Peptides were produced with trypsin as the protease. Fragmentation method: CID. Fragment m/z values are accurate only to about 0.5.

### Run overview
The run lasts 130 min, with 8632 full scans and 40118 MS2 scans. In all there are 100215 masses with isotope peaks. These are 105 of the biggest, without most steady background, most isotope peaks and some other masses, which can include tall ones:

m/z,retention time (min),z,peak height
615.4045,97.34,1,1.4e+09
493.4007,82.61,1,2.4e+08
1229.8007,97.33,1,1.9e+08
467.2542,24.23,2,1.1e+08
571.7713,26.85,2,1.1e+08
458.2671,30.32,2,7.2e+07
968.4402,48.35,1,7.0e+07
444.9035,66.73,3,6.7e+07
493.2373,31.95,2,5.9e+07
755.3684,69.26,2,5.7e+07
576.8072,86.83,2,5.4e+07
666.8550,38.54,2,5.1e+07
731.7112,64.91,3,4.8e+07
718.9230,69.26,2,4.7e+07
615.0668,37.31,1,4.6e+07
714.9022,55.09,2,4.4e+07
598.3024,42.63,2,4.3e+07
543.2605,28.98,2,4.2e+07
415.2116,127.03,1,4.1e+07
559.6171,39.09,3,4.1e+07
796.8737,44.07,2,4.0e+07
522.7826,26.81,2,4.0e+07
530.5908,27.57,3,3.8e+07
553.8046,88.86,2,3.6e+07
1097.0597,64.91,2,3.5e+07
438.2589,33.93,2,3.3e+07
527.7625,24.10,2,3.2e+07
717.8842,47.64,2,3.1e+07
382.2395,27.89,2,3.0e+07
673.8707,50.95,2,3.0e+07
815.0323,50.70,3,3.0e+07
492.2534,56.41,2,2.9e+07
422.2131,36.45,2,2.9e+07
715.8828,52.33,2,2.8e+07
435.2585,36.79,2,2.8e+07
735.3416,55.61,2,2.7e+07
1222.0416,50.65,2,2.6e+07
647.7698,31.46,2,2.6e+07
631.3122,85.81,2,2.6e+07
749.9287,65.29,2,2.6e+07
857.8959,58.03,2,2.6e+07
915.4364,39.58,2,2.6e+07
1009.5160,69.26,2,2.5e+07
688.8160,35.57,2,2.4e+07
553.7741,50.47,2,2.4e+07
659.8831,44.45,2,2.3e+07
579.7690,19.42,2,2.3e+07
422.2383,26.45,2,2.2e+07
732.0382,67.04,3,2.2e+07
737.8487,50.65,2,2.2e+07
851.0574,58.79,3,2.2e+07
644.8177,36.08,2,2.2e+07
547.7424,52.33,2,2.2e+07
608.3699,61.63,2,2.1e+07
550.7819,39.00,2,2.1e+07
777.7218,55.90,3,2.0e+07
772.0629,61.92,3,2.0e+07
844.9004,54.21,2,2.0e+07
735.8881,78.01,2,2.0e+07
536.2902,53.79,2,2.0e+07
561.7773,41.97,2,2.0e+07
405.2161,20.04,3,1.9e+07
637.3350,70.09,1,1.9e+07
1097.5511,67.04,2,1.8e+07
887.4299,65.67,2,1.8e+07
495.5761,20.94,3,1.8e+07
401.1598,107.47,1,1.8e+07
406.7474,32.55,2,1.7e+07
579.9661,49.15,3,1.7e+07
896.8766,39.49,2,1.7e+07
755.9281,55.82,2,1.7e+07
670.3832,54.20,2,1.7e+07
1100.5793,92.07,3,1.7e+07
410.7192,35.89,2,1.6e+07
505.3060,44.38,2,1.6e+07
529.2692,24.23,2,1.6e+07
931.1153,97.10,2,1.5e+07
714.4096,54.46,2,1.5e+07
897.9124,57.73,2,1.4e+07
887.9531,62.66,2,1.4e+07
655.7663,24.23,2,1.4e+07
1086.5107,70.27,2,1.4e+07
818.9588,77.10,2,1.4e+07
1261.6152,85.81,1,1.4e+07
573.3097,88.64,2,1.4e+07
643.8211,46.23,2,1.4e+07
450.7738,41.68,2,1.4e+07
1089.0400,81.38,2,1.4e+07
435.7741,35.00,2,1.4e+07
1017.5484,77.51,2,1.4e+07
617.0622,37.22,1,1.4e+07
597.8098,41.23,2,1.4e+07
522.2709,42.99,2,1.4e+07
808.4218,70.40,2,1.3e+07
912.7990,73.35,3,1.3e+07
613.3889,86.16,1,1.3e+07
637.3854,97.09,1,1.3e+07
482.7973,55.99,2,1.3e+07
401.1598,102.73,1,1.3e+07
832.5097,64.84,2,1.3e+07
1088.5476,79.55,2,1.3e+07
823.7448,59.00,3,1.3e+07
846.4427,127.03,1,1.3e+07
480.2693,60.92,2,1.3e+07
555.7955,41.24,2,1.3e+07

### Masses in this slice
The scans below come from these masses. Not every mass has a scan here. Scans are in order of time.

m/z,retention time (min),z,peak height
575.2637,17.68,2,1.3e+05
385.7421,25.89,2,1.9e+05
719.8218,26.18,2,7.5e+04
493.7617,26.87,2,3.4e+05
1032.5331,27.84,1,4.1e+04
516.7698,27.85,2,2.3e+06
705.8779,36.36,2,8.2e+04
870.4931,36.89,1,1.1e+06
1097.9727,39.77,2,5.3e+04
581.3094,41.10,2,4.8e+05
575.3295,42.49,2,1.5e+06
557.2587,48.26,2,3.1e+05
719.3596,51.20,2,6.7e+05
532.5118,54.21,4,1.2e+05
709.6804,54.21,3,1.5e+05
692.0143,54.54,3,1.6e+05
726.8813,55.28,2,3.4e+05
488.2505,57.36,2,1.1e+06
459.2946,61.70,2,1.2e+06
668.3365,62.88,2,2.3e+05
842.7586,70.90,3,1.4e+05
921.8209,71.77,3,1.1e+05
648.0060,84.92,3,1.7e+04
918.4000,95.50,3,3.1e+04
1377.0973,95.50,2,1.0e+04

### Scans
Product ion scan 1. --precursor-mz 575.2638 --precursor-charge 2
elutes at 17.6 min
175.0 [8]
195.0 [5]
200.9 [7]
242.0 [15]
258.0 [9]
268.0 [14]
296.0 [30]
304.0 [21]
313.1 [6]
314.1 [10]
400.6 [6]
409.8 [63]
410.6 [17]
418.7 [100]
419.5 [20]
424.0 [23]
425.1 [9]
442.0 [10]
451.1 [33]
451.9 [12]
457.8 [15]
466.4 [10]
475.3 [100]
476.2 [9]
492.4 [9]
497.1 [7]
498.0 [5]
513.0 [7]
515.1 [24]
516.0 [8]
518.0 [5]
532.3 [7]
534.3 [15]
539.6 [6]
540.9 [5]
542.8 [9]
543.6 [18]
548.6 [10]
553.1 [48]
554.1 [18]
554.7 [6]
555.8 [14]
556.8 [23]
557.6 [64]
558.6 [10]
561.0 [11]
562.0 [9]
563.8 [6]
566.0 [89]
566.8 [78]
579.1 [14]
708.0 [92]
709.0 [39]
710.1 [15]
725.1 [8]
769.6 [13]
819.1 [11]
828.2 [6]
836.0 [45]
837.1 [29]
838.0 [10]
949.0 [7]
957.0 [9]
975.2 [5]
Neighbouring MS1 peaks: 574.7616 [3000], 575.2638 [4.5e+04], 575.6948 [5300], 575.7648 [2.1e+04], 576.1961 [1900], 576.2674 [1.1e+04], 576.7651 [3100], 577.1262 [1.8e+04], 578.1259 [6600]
ID: EAIQEQM[+15.9949]ER - 90%
Marked peaks:
ion	m/z
y6 2+	418.7
y7 2+	475.3
y5	708.0
p-H2O 2+	566.0
b5-H2O	553.1
y6	836.0
y5 isotope	709.0
y3	451.1
b3-H2O	296.0
y6 isotope	837.1
b4-H2O	424.0
y2	304.0
y4	579.1
y3 isotope	451.9
y6-NH3	819.1
y4-H2O	561.0
b3	314.1
b4	442.0
y1	175.0
b2	200.9
b7-H2O	828.2
b8	975.2

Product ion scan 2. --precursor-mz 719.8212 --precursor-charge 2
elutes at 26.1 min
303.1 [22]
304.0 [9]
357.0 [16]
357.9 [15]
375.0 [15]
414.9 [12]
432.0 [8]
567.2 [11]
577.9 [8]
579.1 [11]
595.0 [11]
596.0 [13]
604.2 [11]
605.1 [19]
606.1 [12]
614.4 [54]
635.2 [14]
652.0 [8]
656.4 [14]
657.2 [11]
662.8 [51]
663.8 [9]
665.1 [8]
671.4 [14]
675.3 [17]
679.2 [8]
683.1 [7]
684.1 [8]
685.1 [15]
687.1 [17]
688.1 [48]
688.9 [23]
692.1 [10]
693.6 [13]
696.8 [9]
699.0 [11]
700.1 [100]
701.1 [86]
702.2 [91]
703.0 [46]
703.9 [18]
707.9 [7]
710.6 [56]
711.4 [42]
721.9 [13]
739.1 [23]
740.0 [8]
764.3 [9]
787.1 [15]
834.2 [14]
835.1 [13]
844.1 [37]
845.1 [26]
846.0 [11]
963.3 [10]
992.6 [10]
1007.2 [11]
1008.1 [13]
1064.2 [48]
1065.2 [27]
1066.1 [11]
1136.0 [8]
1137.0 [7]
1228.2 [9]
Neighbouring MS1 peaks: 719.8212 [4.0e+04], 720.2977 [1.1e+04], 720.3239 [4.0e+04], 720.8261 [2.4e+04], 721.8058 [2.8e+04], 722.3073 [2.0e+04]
ID: NPYGYGSPGQDQR - 99%
Marked peaks:
ion	m/z
y6	700.1
p-H2O 2+	710.6
y11 2+	614.4
y12 2+	662.8
y10	1064.2
y8	844.1
y10 isotope	1065.2
y8 isotope	845.1
b7	739.1
b3-H2O	357.0
y7	787.1
b3	375.0
b4-NH3	414.9
y9	1007.2
b5	595.0
b7 isotope	740.0
b4	432.0
b5-NH3	577.9
b6	652.0
b11	1136.0
y6-NH3	683.1

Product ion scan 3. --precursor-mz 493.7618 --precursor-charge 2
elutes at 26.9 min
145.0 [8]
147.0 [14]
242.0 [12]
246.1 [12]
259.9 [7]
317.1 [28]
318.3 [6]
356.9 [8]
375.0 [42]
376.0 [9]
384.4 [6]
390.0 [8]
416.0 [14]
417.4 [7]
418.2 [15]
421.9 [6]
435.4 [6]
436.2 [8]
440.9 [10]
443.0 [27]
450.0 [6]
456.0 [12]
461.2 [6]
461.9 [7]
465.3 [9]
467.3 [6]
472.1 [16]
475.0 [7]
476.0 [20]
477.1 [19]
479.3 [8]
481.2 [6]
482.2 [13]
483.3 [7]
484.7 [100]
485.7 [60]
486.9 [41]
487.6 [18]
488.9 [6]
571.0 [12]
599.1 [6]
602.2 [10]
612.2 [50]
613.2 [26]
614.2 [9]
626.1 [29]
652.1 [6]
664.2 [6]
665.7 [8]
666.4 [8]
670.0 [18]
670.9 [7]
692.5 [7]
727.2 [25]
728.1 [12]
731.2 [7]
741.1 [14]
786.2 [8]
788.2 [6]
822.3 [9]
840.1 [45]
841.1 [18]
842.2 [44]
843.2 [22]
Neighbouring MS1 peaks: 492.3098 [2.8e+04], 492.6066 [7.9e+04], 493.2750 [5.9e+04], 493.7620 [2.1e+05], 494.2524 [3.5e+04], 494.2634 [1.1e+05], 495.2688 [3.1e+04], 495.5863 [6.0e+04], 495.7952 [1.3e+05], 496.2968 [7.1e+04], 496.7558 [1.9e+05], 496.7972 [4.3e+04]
ID: GSDDPVVAVK - 99%
Marked peaks:
ion	m/z
p-H2O 2+	484.7
y6	612.2
b9	840.1
y8	842.2
b4	375.0
y3	317.1
y6 isotope	613.2
y7	727.2
y8 isotope	843.2
b7	670.0
b9 isotope	841.1
b5	472.1
y1	147.0
b8	741.1
y4	416.0
b6	571.0
y2	246.1
b3-H2O	242.0
y7 isotope	728.1
y9 2+	465.3
b9-H2O	822.3
b4 isotope	376.0
b4-H2O	356.9
b2	145.0
b3	259.9
b7 isotope	670.9
b7-H2O	652.1

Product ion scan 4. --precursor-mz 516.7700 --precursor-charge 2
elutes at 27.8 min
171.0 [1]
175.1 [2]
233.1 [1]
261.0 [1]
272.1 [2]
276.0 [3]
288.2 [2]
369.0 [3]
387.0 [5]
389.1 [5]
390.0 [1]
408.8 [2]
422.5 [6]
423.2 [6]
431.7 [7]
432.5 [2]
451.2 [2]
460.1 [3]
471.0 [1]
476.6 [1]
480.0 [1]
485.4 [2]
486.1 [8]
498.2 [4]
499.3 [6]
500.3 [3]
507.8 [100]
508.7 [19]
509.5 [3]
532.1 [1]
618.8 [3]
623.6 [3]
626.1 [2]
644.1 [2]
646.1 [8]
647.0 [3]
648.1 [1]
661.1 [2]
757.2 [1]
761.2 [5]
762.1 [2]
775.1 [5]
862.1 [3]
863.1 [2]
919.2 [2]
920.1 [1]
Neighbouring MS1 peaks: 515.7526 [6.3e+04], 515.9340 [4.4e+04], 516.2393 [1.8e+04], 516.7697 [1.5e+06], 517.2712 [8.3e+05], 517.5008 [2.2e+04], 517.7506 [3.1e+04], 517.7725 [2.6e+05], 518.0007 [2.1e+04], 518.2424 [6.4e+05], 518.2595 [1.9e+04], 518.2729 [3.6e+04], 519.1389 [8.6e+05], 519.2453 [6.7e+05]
ID: LGTDEGALTR - 99%
Marked peaks:
ion	m/z
p-H2O 2+	507.8
y6	646.1
y8 2+	431.7
y3	389.1
y7	761.2
b4	387.0
y2	276.0
y6 isotope	647.0
y4	460.1
b4-H2O	369.0
y1	175.1
y7 isotope	762.1
b7-H2O	626.1
b7	644.1
y3 isotope	390.0
b8	757.2

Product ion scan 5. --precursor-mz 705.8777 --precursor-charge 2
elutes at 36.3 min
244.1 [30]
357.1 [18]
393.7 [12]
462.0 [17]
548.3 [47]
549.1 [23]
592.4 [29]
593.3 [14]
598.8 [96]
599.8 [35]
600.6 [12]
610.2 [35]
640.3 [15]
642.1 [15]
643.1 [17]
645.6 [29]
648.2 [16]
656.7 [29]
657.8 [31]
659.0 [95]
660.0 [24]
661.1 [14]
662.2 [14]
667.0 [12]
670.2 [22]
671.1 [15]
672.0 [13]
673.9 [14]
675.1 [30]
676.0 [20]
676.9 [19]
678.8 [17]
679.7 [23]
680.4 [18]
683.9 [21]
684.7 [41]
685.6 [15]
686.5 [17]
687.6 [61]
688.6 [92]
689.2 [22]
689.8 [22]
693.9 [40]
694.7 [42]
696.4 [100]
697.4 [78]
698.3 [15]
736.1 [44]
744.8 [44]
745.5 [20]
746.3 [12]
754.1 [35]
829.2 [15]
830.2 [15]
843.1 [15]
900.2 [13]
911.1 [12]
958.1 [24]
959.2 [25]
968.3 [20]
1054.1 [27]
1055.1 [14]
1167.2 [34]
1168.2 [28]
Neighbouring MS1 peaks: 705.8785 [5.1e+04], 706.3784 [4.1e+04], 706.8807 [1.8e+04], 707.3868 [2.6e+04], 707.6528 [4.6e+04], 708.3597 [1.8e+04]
ID: TLTHEETLEIPK - 65%
Marked peaks:
ion	m/z
p-H2O 2+	696.4
y10 2+	598.8
y9 2+	548.3
b10	1167.2
y2	244.1
b10 isotope	1168.2
y3	357.1
y7	829.2

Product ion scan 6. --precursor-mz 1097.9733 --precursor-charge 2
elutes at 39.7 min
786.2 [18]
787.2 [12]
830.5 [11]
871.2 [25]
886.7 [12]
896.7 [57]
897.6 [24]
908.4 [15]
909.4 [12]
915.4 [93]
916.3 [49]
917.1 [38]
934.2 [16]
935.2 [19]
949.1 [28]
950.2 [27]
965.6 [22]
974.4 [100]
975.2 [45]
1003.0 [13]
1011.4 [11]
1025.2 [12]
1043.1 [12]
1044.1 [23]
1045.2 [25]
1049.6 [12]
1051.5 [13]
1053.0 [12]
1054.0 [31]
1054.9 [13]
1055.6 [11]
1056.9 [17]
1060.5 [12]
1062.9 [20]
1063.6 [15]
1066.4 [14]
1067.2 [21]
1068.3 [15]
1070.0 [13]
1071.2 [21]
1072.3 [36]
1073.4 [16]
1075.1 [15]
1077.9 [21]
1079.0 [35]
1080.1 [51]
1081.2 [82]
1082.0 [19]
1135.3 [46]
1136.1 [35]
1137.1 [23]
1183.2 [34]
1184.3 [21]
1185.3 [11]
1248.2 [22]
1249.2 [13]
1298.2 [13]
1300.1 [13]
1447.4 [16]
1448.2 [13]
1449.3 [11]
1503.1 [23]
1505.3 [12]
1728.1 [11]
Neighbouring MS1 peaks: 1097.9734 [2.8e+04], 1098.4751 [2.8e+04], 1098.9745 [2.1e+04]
ID: SC[+57.0215]PNSSDAQIWYNHC[+57.0215]TVR - 75%
Marked peaks:
ion	m/z
y16 2+	974.4
y8	1135.3
y8 isotope	1136.1
y7	949.1
y9	1248.2
y6	786.2
y11	1447.4
y9 isotope	1249.2
y11 isotope	1448.2
y6 isotope	787.2

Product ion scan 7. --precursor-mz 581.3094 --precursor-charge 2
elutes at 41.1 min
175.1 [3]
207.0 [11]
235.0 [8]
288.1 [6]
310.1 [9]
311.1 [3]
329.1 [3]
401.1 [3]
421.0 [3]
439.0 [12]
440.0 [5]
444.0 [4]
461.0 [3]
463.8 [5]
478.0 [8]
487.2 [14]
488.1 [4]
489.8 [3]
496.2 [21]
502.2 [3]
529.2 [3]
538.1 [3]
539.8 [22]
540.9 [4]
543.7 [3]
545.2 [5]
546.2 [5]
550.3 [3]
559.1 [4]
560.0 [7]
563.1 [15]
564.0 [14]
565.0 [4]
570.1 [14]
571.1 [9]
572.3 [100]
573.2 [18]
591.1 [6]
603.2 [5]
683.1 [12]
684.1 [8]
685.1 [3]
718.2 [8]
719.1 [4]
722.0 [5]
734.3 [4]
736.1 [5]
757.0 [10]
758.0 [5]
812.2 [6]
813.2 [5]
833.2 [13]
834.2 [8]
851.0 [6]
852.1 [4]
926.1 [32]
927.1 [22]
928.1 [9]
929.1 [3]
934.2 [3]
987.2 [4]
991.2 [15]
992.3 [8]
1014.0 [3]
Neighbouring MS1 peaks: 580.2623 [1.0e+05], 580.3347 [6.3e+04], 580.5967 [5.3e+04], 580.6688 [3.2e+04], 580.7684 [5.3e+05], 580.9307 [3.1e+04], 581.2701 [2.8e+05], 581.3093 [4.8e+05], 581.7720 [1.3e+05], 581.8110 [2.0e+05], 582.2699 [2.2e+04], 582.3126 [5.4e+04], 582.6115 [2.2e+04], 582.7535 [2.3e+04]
ID: GLGTDDTTLIR - 99%
Marked peaks:
ion	m/z
p-H2O 2+	572.3
y9 2+	496.2
y9	991.2
y9-H2O 2+	487.2
y7	833.2
y7 isotope	834.2
y6	718.2
y9 isotope	992.3
y2	288.1
y5	603.2
b6	559.1
b5	444.0
y6 isotope	719.1
b10	987.2
y8	934.2
y4	502.2
y3	401.1
b4	329.1
y1	175.1

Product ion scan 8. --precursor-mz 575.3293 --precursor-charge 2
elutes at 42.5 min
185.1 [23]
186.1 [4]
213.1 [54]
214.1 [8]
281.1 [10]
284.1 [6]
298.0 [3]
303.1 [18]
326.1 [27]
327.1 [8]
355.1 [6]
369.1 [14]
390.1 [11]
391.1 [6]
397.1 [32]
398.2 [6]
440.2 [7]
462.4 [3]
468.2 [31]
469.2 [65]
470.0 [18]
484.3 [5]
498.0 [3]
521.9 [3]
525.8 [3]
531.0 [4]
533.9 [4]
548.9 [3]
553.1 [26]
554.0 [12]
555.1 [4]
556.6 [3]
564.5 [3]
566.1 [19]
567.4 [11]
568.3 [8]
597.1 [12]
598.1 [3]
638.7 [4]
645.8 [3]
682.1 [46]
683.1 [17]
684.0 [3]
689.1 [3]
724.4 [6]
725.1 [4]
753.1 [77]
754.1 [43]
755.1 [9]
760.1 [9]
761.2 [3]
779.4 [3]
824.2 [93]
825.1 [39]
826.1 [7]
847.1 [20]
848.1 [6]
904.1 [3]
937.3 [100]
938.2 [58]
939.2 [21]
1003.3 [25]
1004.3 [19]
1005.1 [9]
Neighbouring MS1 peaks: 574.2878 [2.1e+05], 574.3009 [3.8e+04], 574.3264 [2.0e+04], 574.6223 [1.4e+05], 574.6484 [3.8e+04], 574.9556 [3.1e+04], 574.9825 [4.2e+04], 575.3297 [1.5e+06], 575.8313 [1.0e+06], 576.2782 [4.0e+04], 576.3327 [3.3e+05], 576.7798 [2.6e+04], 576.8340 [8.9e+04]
ID: VLIAAEYSGVK - 99%
Marked peaks:
ion	m/z
y9	937.3
y8	824.2
y7	753.1
y9 2+	469.2
y9 isotope	938.2
b2	213.1
y6	682.1
y7 isotope	754.1
y8 isotope	825.1
b4	397.1
b5	468.2
b3	326.1
y5	553.1
b10	1003.3
a2	185.1
b8	847.1
b10 isotope	1004.3
p-H2O 2+	566.1
y3	303.1
y6 isotope	683.1
a4	369.1
y5 isotope	554.0
b6	597.1
y4	390.1
b7	760.1
a5	440.2
b8 isotope	848.1
b4 isotope	398.2
b7 isotope	761.2
b6 isotope	598.1
a3	298.0
y10 2+	525.8
b9	904.1

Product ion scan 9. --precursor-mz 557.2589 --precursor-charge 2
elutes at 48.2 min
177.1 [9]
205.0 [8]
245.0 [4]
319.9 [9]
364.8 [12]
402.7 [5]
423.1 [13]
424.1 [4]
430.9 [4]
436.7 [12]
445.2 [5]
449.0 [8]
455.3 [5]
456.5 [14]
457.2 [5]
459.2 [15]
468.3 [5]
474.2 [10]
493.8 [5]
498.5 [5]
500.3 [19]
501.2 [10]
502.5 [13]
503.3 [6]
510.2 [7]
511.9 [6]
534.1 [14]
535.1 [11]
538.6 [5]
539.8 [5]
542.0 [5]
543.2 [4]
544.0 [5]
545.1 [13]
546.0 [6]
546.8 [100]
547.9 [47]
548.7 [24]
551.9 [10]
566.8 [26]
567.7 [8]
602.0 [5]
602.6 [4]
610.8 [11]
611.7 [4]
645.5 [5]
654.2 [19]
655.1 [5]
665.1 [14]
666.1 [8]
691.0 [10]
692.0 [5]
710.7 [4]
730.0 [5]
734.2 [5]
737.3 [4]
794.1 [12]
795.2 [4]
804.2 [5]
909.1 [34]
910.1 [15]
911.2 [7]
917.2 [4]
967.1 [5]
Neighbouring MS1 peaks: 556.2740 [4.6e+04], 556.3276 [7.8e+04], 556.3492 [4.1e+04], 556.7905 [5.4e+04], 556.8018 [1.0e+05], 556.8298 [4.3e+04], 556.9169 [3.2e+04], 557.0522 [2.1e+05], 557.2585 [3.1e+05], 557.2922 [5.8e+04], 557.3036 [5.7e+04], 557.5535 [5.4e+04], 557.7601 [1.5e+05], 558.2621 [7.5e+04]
ID: GFDEIEFEK - 85%
Marked peaks:
ion	m/z
y7	909.1
y7 isotope	910.1
y5	665.1
y4-H2O or a5	534.1
y3	423.1
y6	794.1
b6	691.0
y4	551.9
b3	319.9
b2	205.0
b4	449.0
b6 isotope	692.0
b5-H2O	544.0
b8	967.1
y6 isotope	795.2
y3 isotope	424.1
b4-H2O	430.9

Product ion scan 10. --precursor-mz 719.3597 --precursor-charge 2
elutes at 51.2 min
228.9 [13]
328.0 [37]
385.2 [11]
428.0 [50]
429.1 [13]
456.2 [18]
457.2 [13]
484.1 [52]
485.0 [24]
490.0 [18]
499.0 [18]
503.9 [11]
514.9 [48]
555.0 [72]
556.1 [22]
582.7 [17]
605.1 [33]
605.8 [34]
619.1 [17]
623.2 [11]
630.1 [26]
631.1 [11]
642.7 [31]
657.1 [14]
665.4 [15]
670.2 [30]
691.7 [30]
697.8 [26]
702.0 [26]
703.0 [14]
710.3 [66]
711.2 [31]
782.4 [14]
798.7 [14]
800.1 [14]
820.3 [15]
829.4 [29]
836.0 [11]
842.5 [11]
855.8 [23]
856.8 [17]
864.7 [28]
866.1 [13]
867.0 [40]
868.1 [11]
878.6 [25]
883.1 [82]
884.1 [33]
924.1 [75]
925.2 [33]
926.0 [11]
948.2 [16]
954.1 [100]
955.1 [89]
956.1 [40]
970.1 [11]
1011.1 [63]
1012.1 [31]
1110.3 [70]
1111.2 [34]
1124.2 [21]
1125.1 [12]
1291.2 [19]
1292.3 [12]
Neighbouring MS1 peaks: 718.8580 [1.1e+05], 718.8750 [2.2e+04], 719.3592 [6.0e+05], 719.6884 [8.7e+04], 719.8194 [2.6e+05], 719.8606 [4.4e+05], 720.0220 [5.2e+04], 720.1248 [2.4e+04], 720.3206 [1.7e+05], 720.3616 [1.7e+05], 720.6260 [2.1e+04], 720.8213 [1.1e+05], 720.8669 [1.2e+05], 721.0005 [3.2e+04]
ID: DLVGVAYTEDEVK - 99%
Marked peaks:
ion	m/z
y8	954.1
y7	883.1
b6	555.0
y10	1110.3
p-H2O 2+	710.3
b5	484.1
b3	328.0
y10 isotope	1111.2
y11 2+	605.1
y7 isotope	884.1
b6 isotope	556.1
b12	1291.2
y4	490.0
a5	456.2
y5	619.1
b9	948.2
b2	228.9
y7-NH3	866.1
b12 isotope	1292.3
b4	385.2

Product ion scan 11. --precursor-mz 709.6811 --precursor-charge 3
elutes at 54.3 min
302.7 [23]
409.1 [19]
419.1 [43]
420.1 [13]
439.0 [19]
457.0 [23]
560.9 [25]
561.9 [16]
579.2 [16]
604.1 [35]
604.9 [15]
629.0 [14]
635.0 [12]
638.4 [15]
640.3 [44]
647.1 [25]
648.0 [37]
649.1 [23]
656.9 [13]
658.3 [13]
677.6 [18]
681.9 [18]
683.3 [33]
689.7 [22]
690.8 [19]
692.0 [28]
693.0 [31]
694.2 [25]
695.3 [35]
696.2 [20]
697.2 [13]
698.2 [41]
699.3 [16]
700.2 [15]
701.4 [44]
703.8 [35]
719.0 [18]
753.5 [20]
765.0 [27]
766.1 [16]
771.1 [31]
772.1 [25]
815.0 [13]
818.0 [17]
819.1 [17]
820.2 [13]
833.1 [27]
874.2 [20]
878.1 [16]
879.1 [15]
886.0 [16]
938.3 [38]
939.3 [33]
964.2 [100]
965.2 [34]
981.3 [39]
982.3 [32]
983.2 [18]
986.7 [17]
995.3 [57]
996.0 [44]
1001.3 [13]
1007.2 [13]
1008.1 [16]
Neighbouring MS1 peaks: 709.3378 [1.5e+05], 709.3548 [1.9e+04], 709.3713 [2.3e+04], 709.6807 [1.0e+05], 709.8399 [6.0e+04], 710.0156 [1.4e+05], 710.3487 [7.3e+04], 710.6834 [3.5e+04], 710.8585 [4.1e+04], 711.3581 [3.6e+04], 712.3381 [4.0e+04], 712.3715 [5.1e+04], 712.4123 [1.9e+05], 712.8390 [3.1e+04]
ID: HNEELAALETWNN[+0.9840]GKPFR - 85%; or HNEELAALETWN[+0.9840]NGKPFR - 10%
Marked peaks (top candidate):
ion	m/z
y17 2+	995.3
y3	419.1
y16 2+	938.3
b11 2+	648.0
y5	604.1
p-H2O 3+	703.8
b7	765.0
y7	833.1
y9 2+	560.9
y6	719.0
y11 2+	681.9
b7 isotope	766.1
b8	878.1
y5 isotope	604.9
y3 isotope	420.1
y8-H2O	1001.3
b9	1007.2

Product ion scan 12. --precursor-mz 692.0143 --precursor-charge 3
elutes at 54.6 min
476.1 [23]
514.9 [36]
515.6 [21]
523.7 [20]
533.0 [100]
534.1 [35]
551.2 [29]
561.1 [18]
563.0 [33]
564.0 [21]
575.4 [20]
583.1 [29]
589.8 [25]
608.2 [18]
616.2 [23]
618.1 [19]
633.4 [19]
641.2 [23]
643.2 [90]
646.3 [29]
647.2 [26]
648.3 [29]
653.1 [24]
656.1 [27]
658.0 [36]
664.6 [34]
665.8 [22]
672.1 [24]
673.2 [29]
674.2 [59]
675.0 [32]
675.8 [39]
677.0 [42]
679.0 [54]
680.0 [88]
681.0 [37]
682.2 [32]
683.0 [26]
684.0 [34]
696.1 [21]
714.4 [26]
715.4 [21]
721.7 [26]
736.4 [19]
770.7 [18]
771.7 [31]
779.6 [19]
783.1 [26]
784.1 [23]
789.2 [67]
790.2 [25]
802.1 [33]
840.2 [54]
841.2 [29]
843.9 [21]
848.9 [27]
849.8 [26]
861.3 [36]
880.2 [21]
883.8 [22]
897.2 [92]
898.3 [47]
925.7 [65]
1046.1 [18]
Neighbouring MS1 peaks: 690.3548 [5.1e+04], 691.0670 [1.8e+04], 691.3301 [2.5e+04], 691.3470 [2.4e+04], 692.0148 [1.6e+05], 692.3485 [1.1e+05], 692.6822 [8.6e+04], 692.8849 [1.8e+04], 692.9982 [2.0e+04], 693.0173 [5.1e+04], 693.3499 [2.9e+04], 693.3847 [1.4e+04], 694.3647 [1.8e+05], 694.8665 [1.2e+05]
ID: YKDGVLIAADMGGSYGSTLR - 90%; or YKDGVLLAADMGGSYGSTLR - 10%
Marked peaks (top candidate):
ion	m/z
y5	533.0
y9	897.2
y13 2+	643.2
b7	789.2
y8	840.2
y9 isotope	898.3
y5 isotope	534.1
b5	563.0
b15 2+	771.7
y8 isotope	841.2
b13 2+	646.3
y7	783.1
b7 isotope	790.2
y4	476.1
y9-NH3	880.2
y6	696.1
b10 2+	523.7
b12 2+	618.1

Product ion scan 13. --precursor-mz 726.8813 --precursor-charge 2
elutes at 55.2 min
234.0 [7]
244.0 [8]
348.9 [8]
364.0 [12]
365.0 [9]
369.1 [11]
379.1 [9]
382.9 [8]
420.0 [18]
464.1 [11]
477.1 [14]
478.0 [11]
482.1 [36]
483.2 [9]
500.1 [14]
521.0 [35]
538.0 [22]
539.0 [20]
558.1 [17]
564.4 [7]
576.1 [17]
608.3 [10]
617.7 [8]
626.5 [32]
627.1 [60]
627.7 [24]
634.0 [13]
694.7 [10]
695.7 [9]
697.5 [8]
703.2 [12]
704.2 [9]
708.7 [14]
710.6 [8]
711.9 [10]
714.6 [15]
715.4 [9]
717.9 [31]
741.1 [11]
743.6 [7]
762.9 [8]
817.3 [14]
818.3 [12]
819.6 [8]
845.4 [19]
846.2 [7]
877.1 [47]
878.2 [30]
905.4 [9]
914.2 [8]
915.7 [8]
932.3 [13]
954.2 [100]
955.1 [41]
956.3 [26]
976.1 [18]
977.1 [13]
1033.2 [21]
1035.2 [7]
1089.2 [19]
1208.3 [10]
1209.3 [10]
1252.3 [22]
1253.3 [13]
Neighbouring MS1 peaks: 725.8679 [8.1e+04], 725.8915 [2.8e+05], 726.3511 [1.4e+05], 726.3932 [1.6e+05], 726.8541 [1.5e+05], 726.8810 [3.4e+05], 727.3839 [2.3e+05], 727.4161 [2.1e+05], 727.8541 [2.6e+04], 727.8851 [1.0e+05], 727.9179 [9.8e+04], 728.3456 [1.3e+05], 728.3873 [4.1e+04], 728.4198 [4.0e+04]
ID: TVYLVDQLTADSK - 99%
Marked peaks:
ion	m/z
y11 2+	627.1
y8	877.1
y5	521.0
p-H2O 2+	717.9
y8 isotope	878.2
y11	1252.3
b9	1033.2
y10	1089.2
y4	420.0
y9	976.1
b5-H2O	558.1
b5	576.1
b4	477.1
b8	932.3
y11 isotope	1253.3
y9 isotope	977.1
y6	634.0
b3	364.0
y3	348.9
b8-H2O	914.2
y2	234.0

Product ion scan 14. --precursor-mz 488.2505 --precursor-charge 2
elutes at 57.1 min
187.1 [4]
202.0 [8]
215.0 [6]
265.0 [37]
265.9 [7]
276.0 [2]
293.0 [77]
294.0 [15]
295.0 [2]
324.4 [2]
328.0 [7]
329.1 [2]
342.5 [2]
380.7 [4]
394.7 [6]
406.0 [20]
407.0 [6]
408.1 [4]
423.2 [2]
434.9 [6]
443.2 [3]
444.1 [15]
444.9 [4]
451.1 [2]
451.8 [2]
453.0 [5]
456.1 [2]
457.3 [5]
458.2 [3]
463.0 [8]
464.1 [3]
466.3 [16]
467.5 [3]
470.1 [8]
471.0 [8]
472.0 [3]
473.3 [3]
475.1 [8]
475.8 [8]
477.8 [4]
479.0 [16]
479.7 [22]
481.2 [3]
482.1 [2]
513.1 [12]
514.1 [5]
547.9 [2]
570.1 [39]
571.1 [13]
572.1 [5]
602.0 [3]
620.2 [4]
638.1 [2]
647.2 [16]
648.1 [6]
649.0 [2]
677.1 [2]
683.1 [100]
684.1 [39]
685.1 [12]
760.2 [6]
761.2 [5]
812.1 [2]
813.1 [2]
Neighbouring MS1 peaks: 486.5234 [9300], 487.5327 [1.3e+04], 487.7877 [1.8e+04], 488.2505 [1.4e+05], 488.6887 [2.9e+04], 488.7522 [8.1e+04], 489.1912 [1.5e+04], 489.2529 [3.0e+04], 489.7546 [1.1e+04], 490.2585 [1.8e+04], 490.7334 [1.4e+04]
ID: YELGPFIH - 85%
Marked peaks:
ion	m/z
y6	683.1
b2	293.0
y6 isotope	684.1
y5	570.1
a2	265.0
b3	406.0
p-H2O 2+	479.0
y5 isotope	571.1
y4	513.1
b4	463.0
b3 isotope	407.0
y4 isotope	514.1
b4 isotope	464.1

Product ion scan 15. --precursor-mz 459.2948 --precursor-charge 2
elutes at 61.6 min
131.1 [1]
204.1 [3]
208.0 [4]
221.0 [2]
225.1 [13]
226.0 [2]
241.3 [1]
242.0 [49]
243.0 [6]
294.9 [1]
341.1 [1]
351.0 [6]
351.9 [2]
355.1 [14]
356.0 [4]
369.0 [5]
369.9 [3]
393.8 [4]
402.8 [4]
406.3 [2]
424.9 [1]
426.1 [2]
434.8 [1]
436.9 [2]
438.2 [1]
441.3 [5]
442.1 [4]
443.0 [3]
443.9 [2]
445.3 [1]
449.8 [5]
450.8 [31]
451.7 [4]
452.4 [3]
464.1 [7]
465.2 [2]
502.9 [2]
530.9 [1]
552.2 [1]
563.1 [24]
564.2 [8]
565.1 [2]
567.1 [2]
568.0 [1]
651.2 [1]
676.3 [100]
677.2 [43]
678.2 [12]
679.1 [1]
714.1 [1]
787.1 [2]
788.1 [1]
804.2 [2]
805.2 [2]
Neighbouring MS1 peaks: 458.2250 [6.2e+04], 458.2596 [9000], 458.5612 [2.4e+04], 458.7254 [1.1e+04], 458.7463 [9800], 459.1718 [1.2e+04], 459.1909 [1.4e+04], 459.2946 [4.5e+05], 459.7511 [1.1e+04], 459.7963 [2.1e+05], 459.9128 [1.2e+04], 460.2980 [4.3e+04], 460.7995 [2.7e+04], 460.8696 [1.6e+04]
ID: LQLVLFGK - 75%; or LQLIVFGK - 10%
Marked peaks (top candidate):
ion	m/z
y6	676.3
b2	242.0
y6 isotope	677.2
y5	563.1
b3	355.1
b2-NH3	225.1
y5 isotope	564.2
y4	464.1
y3	351.0
y7 2+	402.8
b3 isotope	356.0
y2	204.1
a4	426.1
y4 isotope	465.2
b5	567.1
y3 isotope	351.9

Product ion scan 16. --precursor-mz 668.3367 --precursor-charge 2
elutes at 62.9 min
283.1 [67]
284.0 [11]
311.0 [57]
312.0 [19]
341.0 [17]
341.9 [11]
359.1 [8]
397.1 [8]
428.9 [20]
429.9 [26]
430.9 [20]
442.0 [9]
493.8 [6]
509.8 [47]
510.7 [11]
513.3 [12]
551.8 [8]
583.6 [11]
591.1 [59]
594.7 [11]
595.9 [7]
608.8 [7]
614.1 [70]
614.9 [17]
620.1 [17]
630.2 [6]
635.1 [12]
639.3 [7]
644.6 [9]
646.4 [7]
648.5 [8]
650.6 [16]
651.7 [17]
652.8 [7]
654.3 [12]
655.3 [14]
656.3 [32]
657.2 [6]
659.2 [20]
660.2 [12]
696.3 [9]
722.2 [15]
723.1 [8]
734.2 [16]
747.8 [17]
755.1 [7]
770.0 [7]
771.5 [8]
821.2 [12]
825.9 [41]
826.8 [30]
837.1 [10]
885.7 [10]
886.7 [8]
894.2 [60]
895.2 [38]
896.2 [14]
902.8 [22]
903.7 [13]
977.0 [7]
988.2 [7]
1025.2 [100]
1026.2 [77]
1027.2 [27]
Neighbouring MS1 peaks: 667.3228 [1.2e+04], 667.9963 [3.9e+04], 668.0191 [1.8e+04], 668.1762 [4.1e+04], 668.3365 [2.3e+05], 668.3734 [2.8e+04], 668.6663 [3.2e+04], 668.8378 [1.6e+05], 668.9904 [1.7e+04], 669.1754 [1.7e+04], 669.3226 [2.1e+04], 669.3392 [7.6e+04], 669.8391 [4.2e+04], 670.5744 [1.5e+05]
ID: FYMGDSYIVLK - 99%
Marked peaks:
ion	m/z
y9	1025.2
y9 isotope	1026.2
b5	614.1
a2	283.1
y8	894.2
b2	311.0
y8 isotope	895.2
p-H2O 2+	659.2
b5 isotope	614.9
y6	722.2
y9 2+	513.3
y5	635.1
y10 2+	594.7
y7	837.1
b3	442.0
y6 isotope	723.1
y3	359.1
b8	977.0

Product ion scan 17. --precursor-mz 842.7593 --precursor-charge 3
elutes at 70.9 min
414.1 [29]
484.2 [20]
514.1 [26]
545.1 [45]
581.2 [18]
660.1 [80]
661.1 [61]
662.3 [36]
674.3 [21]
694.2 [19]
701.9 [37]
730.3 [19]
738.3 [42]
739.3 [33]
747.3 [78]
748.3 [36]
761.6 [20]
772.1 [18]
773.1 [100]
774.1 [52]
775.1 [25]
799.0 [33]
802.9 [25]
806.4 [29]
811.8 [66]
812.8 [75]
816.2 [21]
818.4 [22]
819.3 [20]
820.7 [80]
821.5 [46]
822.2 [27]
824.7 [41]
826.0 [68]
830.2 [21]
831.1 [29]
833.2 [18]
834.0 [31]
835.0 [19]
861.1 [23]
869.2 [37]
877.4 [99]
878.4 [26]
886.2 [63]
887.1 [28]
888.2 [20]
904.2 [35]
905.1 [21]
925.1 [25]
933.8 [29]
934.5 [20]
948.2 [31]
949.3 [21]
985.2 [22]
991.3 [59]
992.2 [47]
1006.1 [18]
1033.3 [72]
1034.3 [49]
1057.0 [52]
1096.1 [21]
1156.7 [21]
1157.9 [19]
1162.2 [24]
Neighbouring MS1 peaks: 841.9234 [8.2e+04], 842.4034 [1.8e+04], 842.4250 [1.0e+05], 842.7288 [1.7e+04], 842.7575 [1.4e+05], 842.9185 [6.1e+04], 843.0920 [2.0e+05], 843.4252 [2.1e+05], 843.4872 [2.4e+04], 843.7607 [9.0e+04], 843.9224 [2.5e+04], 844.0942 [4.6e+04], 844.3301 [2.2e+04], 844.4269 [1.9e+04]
ID: TPADVKEYPNSYQFIIDMPGLK - 90%
Marked peaks:
ion	m/z
y7	773.1
b15 2+	877.4
b14 2+	820.7
y6	660.1
b13 2+	747.3
y9	1033.3
y14 2+	811.8
y8	886.2
b17 2+	991.3
y7 isotope	774.1
b18 2+	1057.0
y9 isotope	1034.3
y5	545.1
b8	904.2
y4	414.1
b16 2+	933.8
y8 isotope	887.1
b8 isotope	905.1
b12-H2O 2+	674.3
y10 2+	581.2

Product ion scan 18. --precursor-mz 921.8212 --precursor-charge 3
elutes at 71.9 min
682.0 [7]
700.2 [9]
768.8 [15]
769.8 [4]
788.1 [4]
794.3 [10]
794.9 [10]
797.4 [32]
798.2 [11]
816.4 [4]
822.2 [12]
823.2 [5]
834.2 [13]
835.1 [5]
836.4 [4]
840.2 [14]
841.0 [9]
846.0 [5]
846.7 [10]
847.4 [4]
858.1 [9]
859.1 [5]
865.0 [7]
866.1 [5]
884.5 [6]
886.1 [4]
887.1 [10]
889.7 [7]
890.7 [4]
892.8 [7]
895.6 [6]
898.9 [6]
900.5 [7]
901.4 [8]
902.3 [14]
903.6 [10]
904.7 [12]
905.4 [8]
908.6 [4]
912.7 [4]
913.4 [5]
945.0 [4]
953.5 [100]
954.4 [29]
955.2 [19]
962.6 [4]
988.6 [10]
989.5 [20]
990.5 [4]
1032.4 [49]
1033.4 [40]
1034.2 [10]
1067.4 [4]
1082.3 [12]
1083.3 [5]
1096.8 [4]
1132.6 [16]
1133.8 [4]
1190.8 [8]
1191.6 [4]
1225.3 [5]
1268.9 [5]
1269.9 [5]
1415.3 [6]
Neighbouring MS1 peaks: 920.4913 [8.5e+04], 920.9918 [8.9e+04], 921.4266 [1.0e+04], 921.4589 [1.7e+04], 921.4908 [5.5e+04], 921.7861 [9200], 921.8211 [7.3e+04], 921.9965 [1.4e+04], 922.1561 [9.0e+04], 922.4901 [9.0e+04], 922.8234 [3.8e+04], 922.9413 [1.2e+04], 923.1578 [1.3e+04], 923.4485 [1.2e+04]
ID: LLSGETVSAPSQPPETVVHNIVFWR - 90%
Marked peaks:
ion	m/z
y16 2+	953.5
y18 2+	1032.4
y13 2+	797.4
y20 2+	1132.6
b9-H2O	840.2
y6	834.2
y19 2+	1082.3
y15 2+	904.7
b16 2+ or y21 3+	798.2
y17 2+	988.6
b9	858.1
b9-H2O isotope	841.0
b7	700.2
y23 2+	1268.9
b9 isotope	859.1
y6 isotope	835.1

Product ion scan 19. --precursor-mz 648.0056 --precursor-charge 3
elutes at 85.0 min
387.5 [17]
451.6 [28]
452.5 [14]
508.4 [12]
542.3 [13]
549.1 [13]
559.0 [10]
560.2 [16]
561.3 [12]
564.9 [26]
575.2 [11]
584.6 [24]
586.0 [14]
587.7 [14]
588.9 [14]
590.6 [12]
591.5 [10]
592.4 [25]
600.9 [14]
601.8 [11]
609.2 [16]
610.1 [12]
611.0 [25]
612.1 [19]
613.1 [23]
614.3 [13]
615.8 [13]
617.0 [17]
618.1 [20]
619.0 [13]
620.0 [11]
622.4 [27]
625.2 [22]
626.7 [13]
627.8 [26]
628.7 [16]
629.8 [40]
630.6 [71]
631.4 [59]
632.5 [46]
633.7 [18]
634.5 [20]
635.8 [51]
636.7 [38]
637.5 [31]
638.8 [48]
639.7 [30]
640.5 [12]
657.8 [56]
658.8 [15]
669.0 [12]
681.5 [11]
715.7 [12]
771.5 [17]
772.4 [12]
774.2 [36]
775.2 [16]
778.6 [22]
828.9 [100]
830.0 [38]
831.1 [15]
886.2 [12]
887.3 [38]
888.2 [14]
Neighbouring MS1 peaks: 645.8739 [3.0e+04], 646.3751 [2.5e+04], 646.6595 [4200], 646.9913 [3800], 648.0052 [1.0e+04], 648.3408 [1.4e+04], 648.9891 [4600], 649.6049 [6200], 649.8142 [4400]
ID: DGLDNLWILKPWNMAR - 80%
Marked peaks:
ion	m/z
y13 2+	828.9
y10 2+	657.8
y6	774.2
y9 2+	564.9
y12 2+	771.5
y6 isotope	775.2
y8 2+	508.4

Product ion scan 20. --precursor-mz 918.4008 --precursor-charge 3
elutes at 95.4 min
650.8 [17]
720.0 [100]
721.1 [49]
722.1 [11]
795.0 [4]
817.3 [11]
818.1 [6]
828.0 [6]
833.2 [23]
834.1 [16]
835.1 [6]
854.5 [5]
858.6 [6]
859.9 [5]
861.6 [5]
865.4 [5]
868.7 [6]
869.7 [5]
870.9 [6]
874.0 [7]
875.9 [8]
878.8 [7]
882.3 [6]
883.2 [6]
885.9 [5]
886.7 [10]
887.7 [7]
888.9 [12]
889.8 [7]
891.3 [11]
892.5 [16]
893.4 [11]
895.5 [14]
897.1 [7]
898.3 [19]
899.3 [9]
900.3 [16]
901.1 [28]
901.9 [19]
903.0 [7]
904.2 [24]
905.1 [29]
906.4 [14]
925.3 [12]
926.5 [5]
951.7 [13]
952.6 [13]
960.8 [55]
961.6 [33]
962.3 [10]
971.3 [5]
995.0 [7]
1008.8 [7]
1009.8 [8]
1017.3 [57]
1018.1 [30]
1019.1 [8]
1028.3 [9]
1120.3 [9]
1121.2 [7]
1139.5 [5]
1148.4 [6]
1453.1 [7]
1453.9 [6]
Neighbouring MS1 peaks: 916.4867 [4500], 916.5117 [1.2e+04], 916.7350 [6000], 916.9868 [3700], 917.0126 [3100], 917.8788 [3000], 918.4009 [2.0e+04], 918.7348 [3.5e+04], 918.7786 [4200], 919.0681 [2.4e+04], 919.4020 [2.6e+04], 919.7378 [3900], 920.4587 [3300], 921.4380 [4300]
ID: DQSSFNDYYSDMPWLALPFGDER - 90%
Marked peaks:
ion	m/z
y6	720.0
y9	1017.3
b16 2+	960.8
y6 isotope	721.1
y9 isotope	1018.1
y8	904.2
y7	833.2
y11 2+	650.8
y7 isotope	834.1
b16-H2O 2+	951.7
b15 2+	925.3
y14 2+	817.3
b9	1120.3
b9 isotope	1121.2
b14 2+	868.7
b19 2+	1139.5

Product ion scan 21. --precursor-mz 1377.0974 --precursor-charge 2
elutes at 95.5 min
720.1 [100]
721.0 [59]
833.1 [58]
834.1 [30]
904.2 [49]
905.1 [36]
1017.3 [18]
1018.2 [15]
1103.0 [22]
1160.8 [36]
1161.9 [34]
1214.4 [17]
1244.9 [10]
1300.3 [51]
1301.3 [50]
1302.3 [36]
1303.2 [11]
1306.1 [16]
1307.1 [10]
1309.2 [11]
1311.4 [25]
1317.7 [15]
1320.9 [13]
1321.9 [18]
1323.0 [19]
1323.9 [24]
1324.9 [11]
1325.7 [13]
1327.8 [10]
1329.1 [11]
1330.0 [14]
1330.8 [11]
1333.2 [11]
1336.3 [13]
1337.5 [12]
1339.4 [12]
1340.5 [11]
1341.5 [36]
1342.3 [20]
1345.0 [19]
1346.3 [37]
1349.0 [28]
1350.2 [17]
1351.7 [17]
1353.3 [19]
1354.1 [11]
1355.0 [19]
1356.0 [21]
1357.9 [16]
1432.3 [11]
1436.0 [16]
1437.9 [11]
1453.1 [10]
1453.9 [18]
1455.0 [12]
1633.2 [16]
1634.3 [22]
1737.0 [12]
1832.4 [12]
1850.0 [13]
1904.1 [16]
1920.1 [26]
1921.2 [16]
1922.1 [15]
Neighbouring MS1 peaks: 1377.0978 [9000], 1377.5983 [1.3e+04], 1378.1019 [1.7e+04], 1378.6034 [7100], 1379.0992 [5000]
The same neutral mass as scan 20, at another charge and at about the same time. The peaks in common include that scan's y6, y7, y8 and y9.
ID: DQSSFNDYYSDMPWLALPFGDER - 60%
Marked peaks:
ion	m/z
y6	720.1
y6 isotope	721.0
y7	833.1
y11	1300.3
y11 isotope	1301.3
y8	904.2
y8 isotope	905.1
y7 isotope	834.1
y9	1017.3
y9 isotope	1018.2
b15-NH3	1832.4
b12	1453.1

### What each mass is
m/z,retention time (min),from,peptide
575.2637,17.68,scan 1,EAIQEQM[+15.9949]ER
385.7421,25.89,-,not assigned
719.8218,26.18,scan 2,NPYGYGSPGQDQR
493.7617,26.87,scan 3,GSDDPVVAVK
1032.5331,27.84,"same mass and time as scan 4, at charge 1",LGTDEGALTR
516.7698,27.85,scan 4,LGTDEGALTR
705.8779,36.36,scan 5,TLTHEETLEIPK (uncertain)
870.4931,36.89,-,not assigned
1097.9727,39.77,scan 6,SC[+57.0215]PNSSDAQIWYNHC[+57.0215]TVR (uncertain)
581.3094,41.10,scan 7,GLGTDDTTLIR
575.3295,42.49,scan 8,VLIAAEYSGVK
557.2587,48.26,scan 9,GFDEIEFEK
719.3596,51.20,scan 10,DLVGVAYTEDEVK
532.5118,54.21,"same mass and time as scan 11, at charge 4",HNEELAALETWNN[+0.9840]GKPFR (site uncertain)
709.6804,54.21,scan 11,HNEELAALETWNN[+0.9840]GKPFR (site uncertain)
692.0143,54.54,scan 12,YKDGVLIAADMGGSYGSTLR
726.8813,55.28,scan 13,TVYLVDQLTADSK
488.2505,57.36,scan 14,YELGPFIH
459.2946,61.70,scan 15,LQLVLFGK (uncertain)
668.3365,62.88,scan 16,FYMGDSYIVLK
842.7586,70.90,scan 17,TPADVKEYPNSYQFIIDMPGLK
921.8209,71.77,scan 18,LLSGETVSAPSQPPETVVHNIVFWR
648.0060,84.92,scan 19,DGLDNLWILKPWNMAR (uncertain)
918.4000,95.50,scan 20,DQSSFNDYYSDMPWLALPFGDER
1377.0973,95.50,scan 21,DQSSFNDYYSDMPWLALPFGDER (uncertain)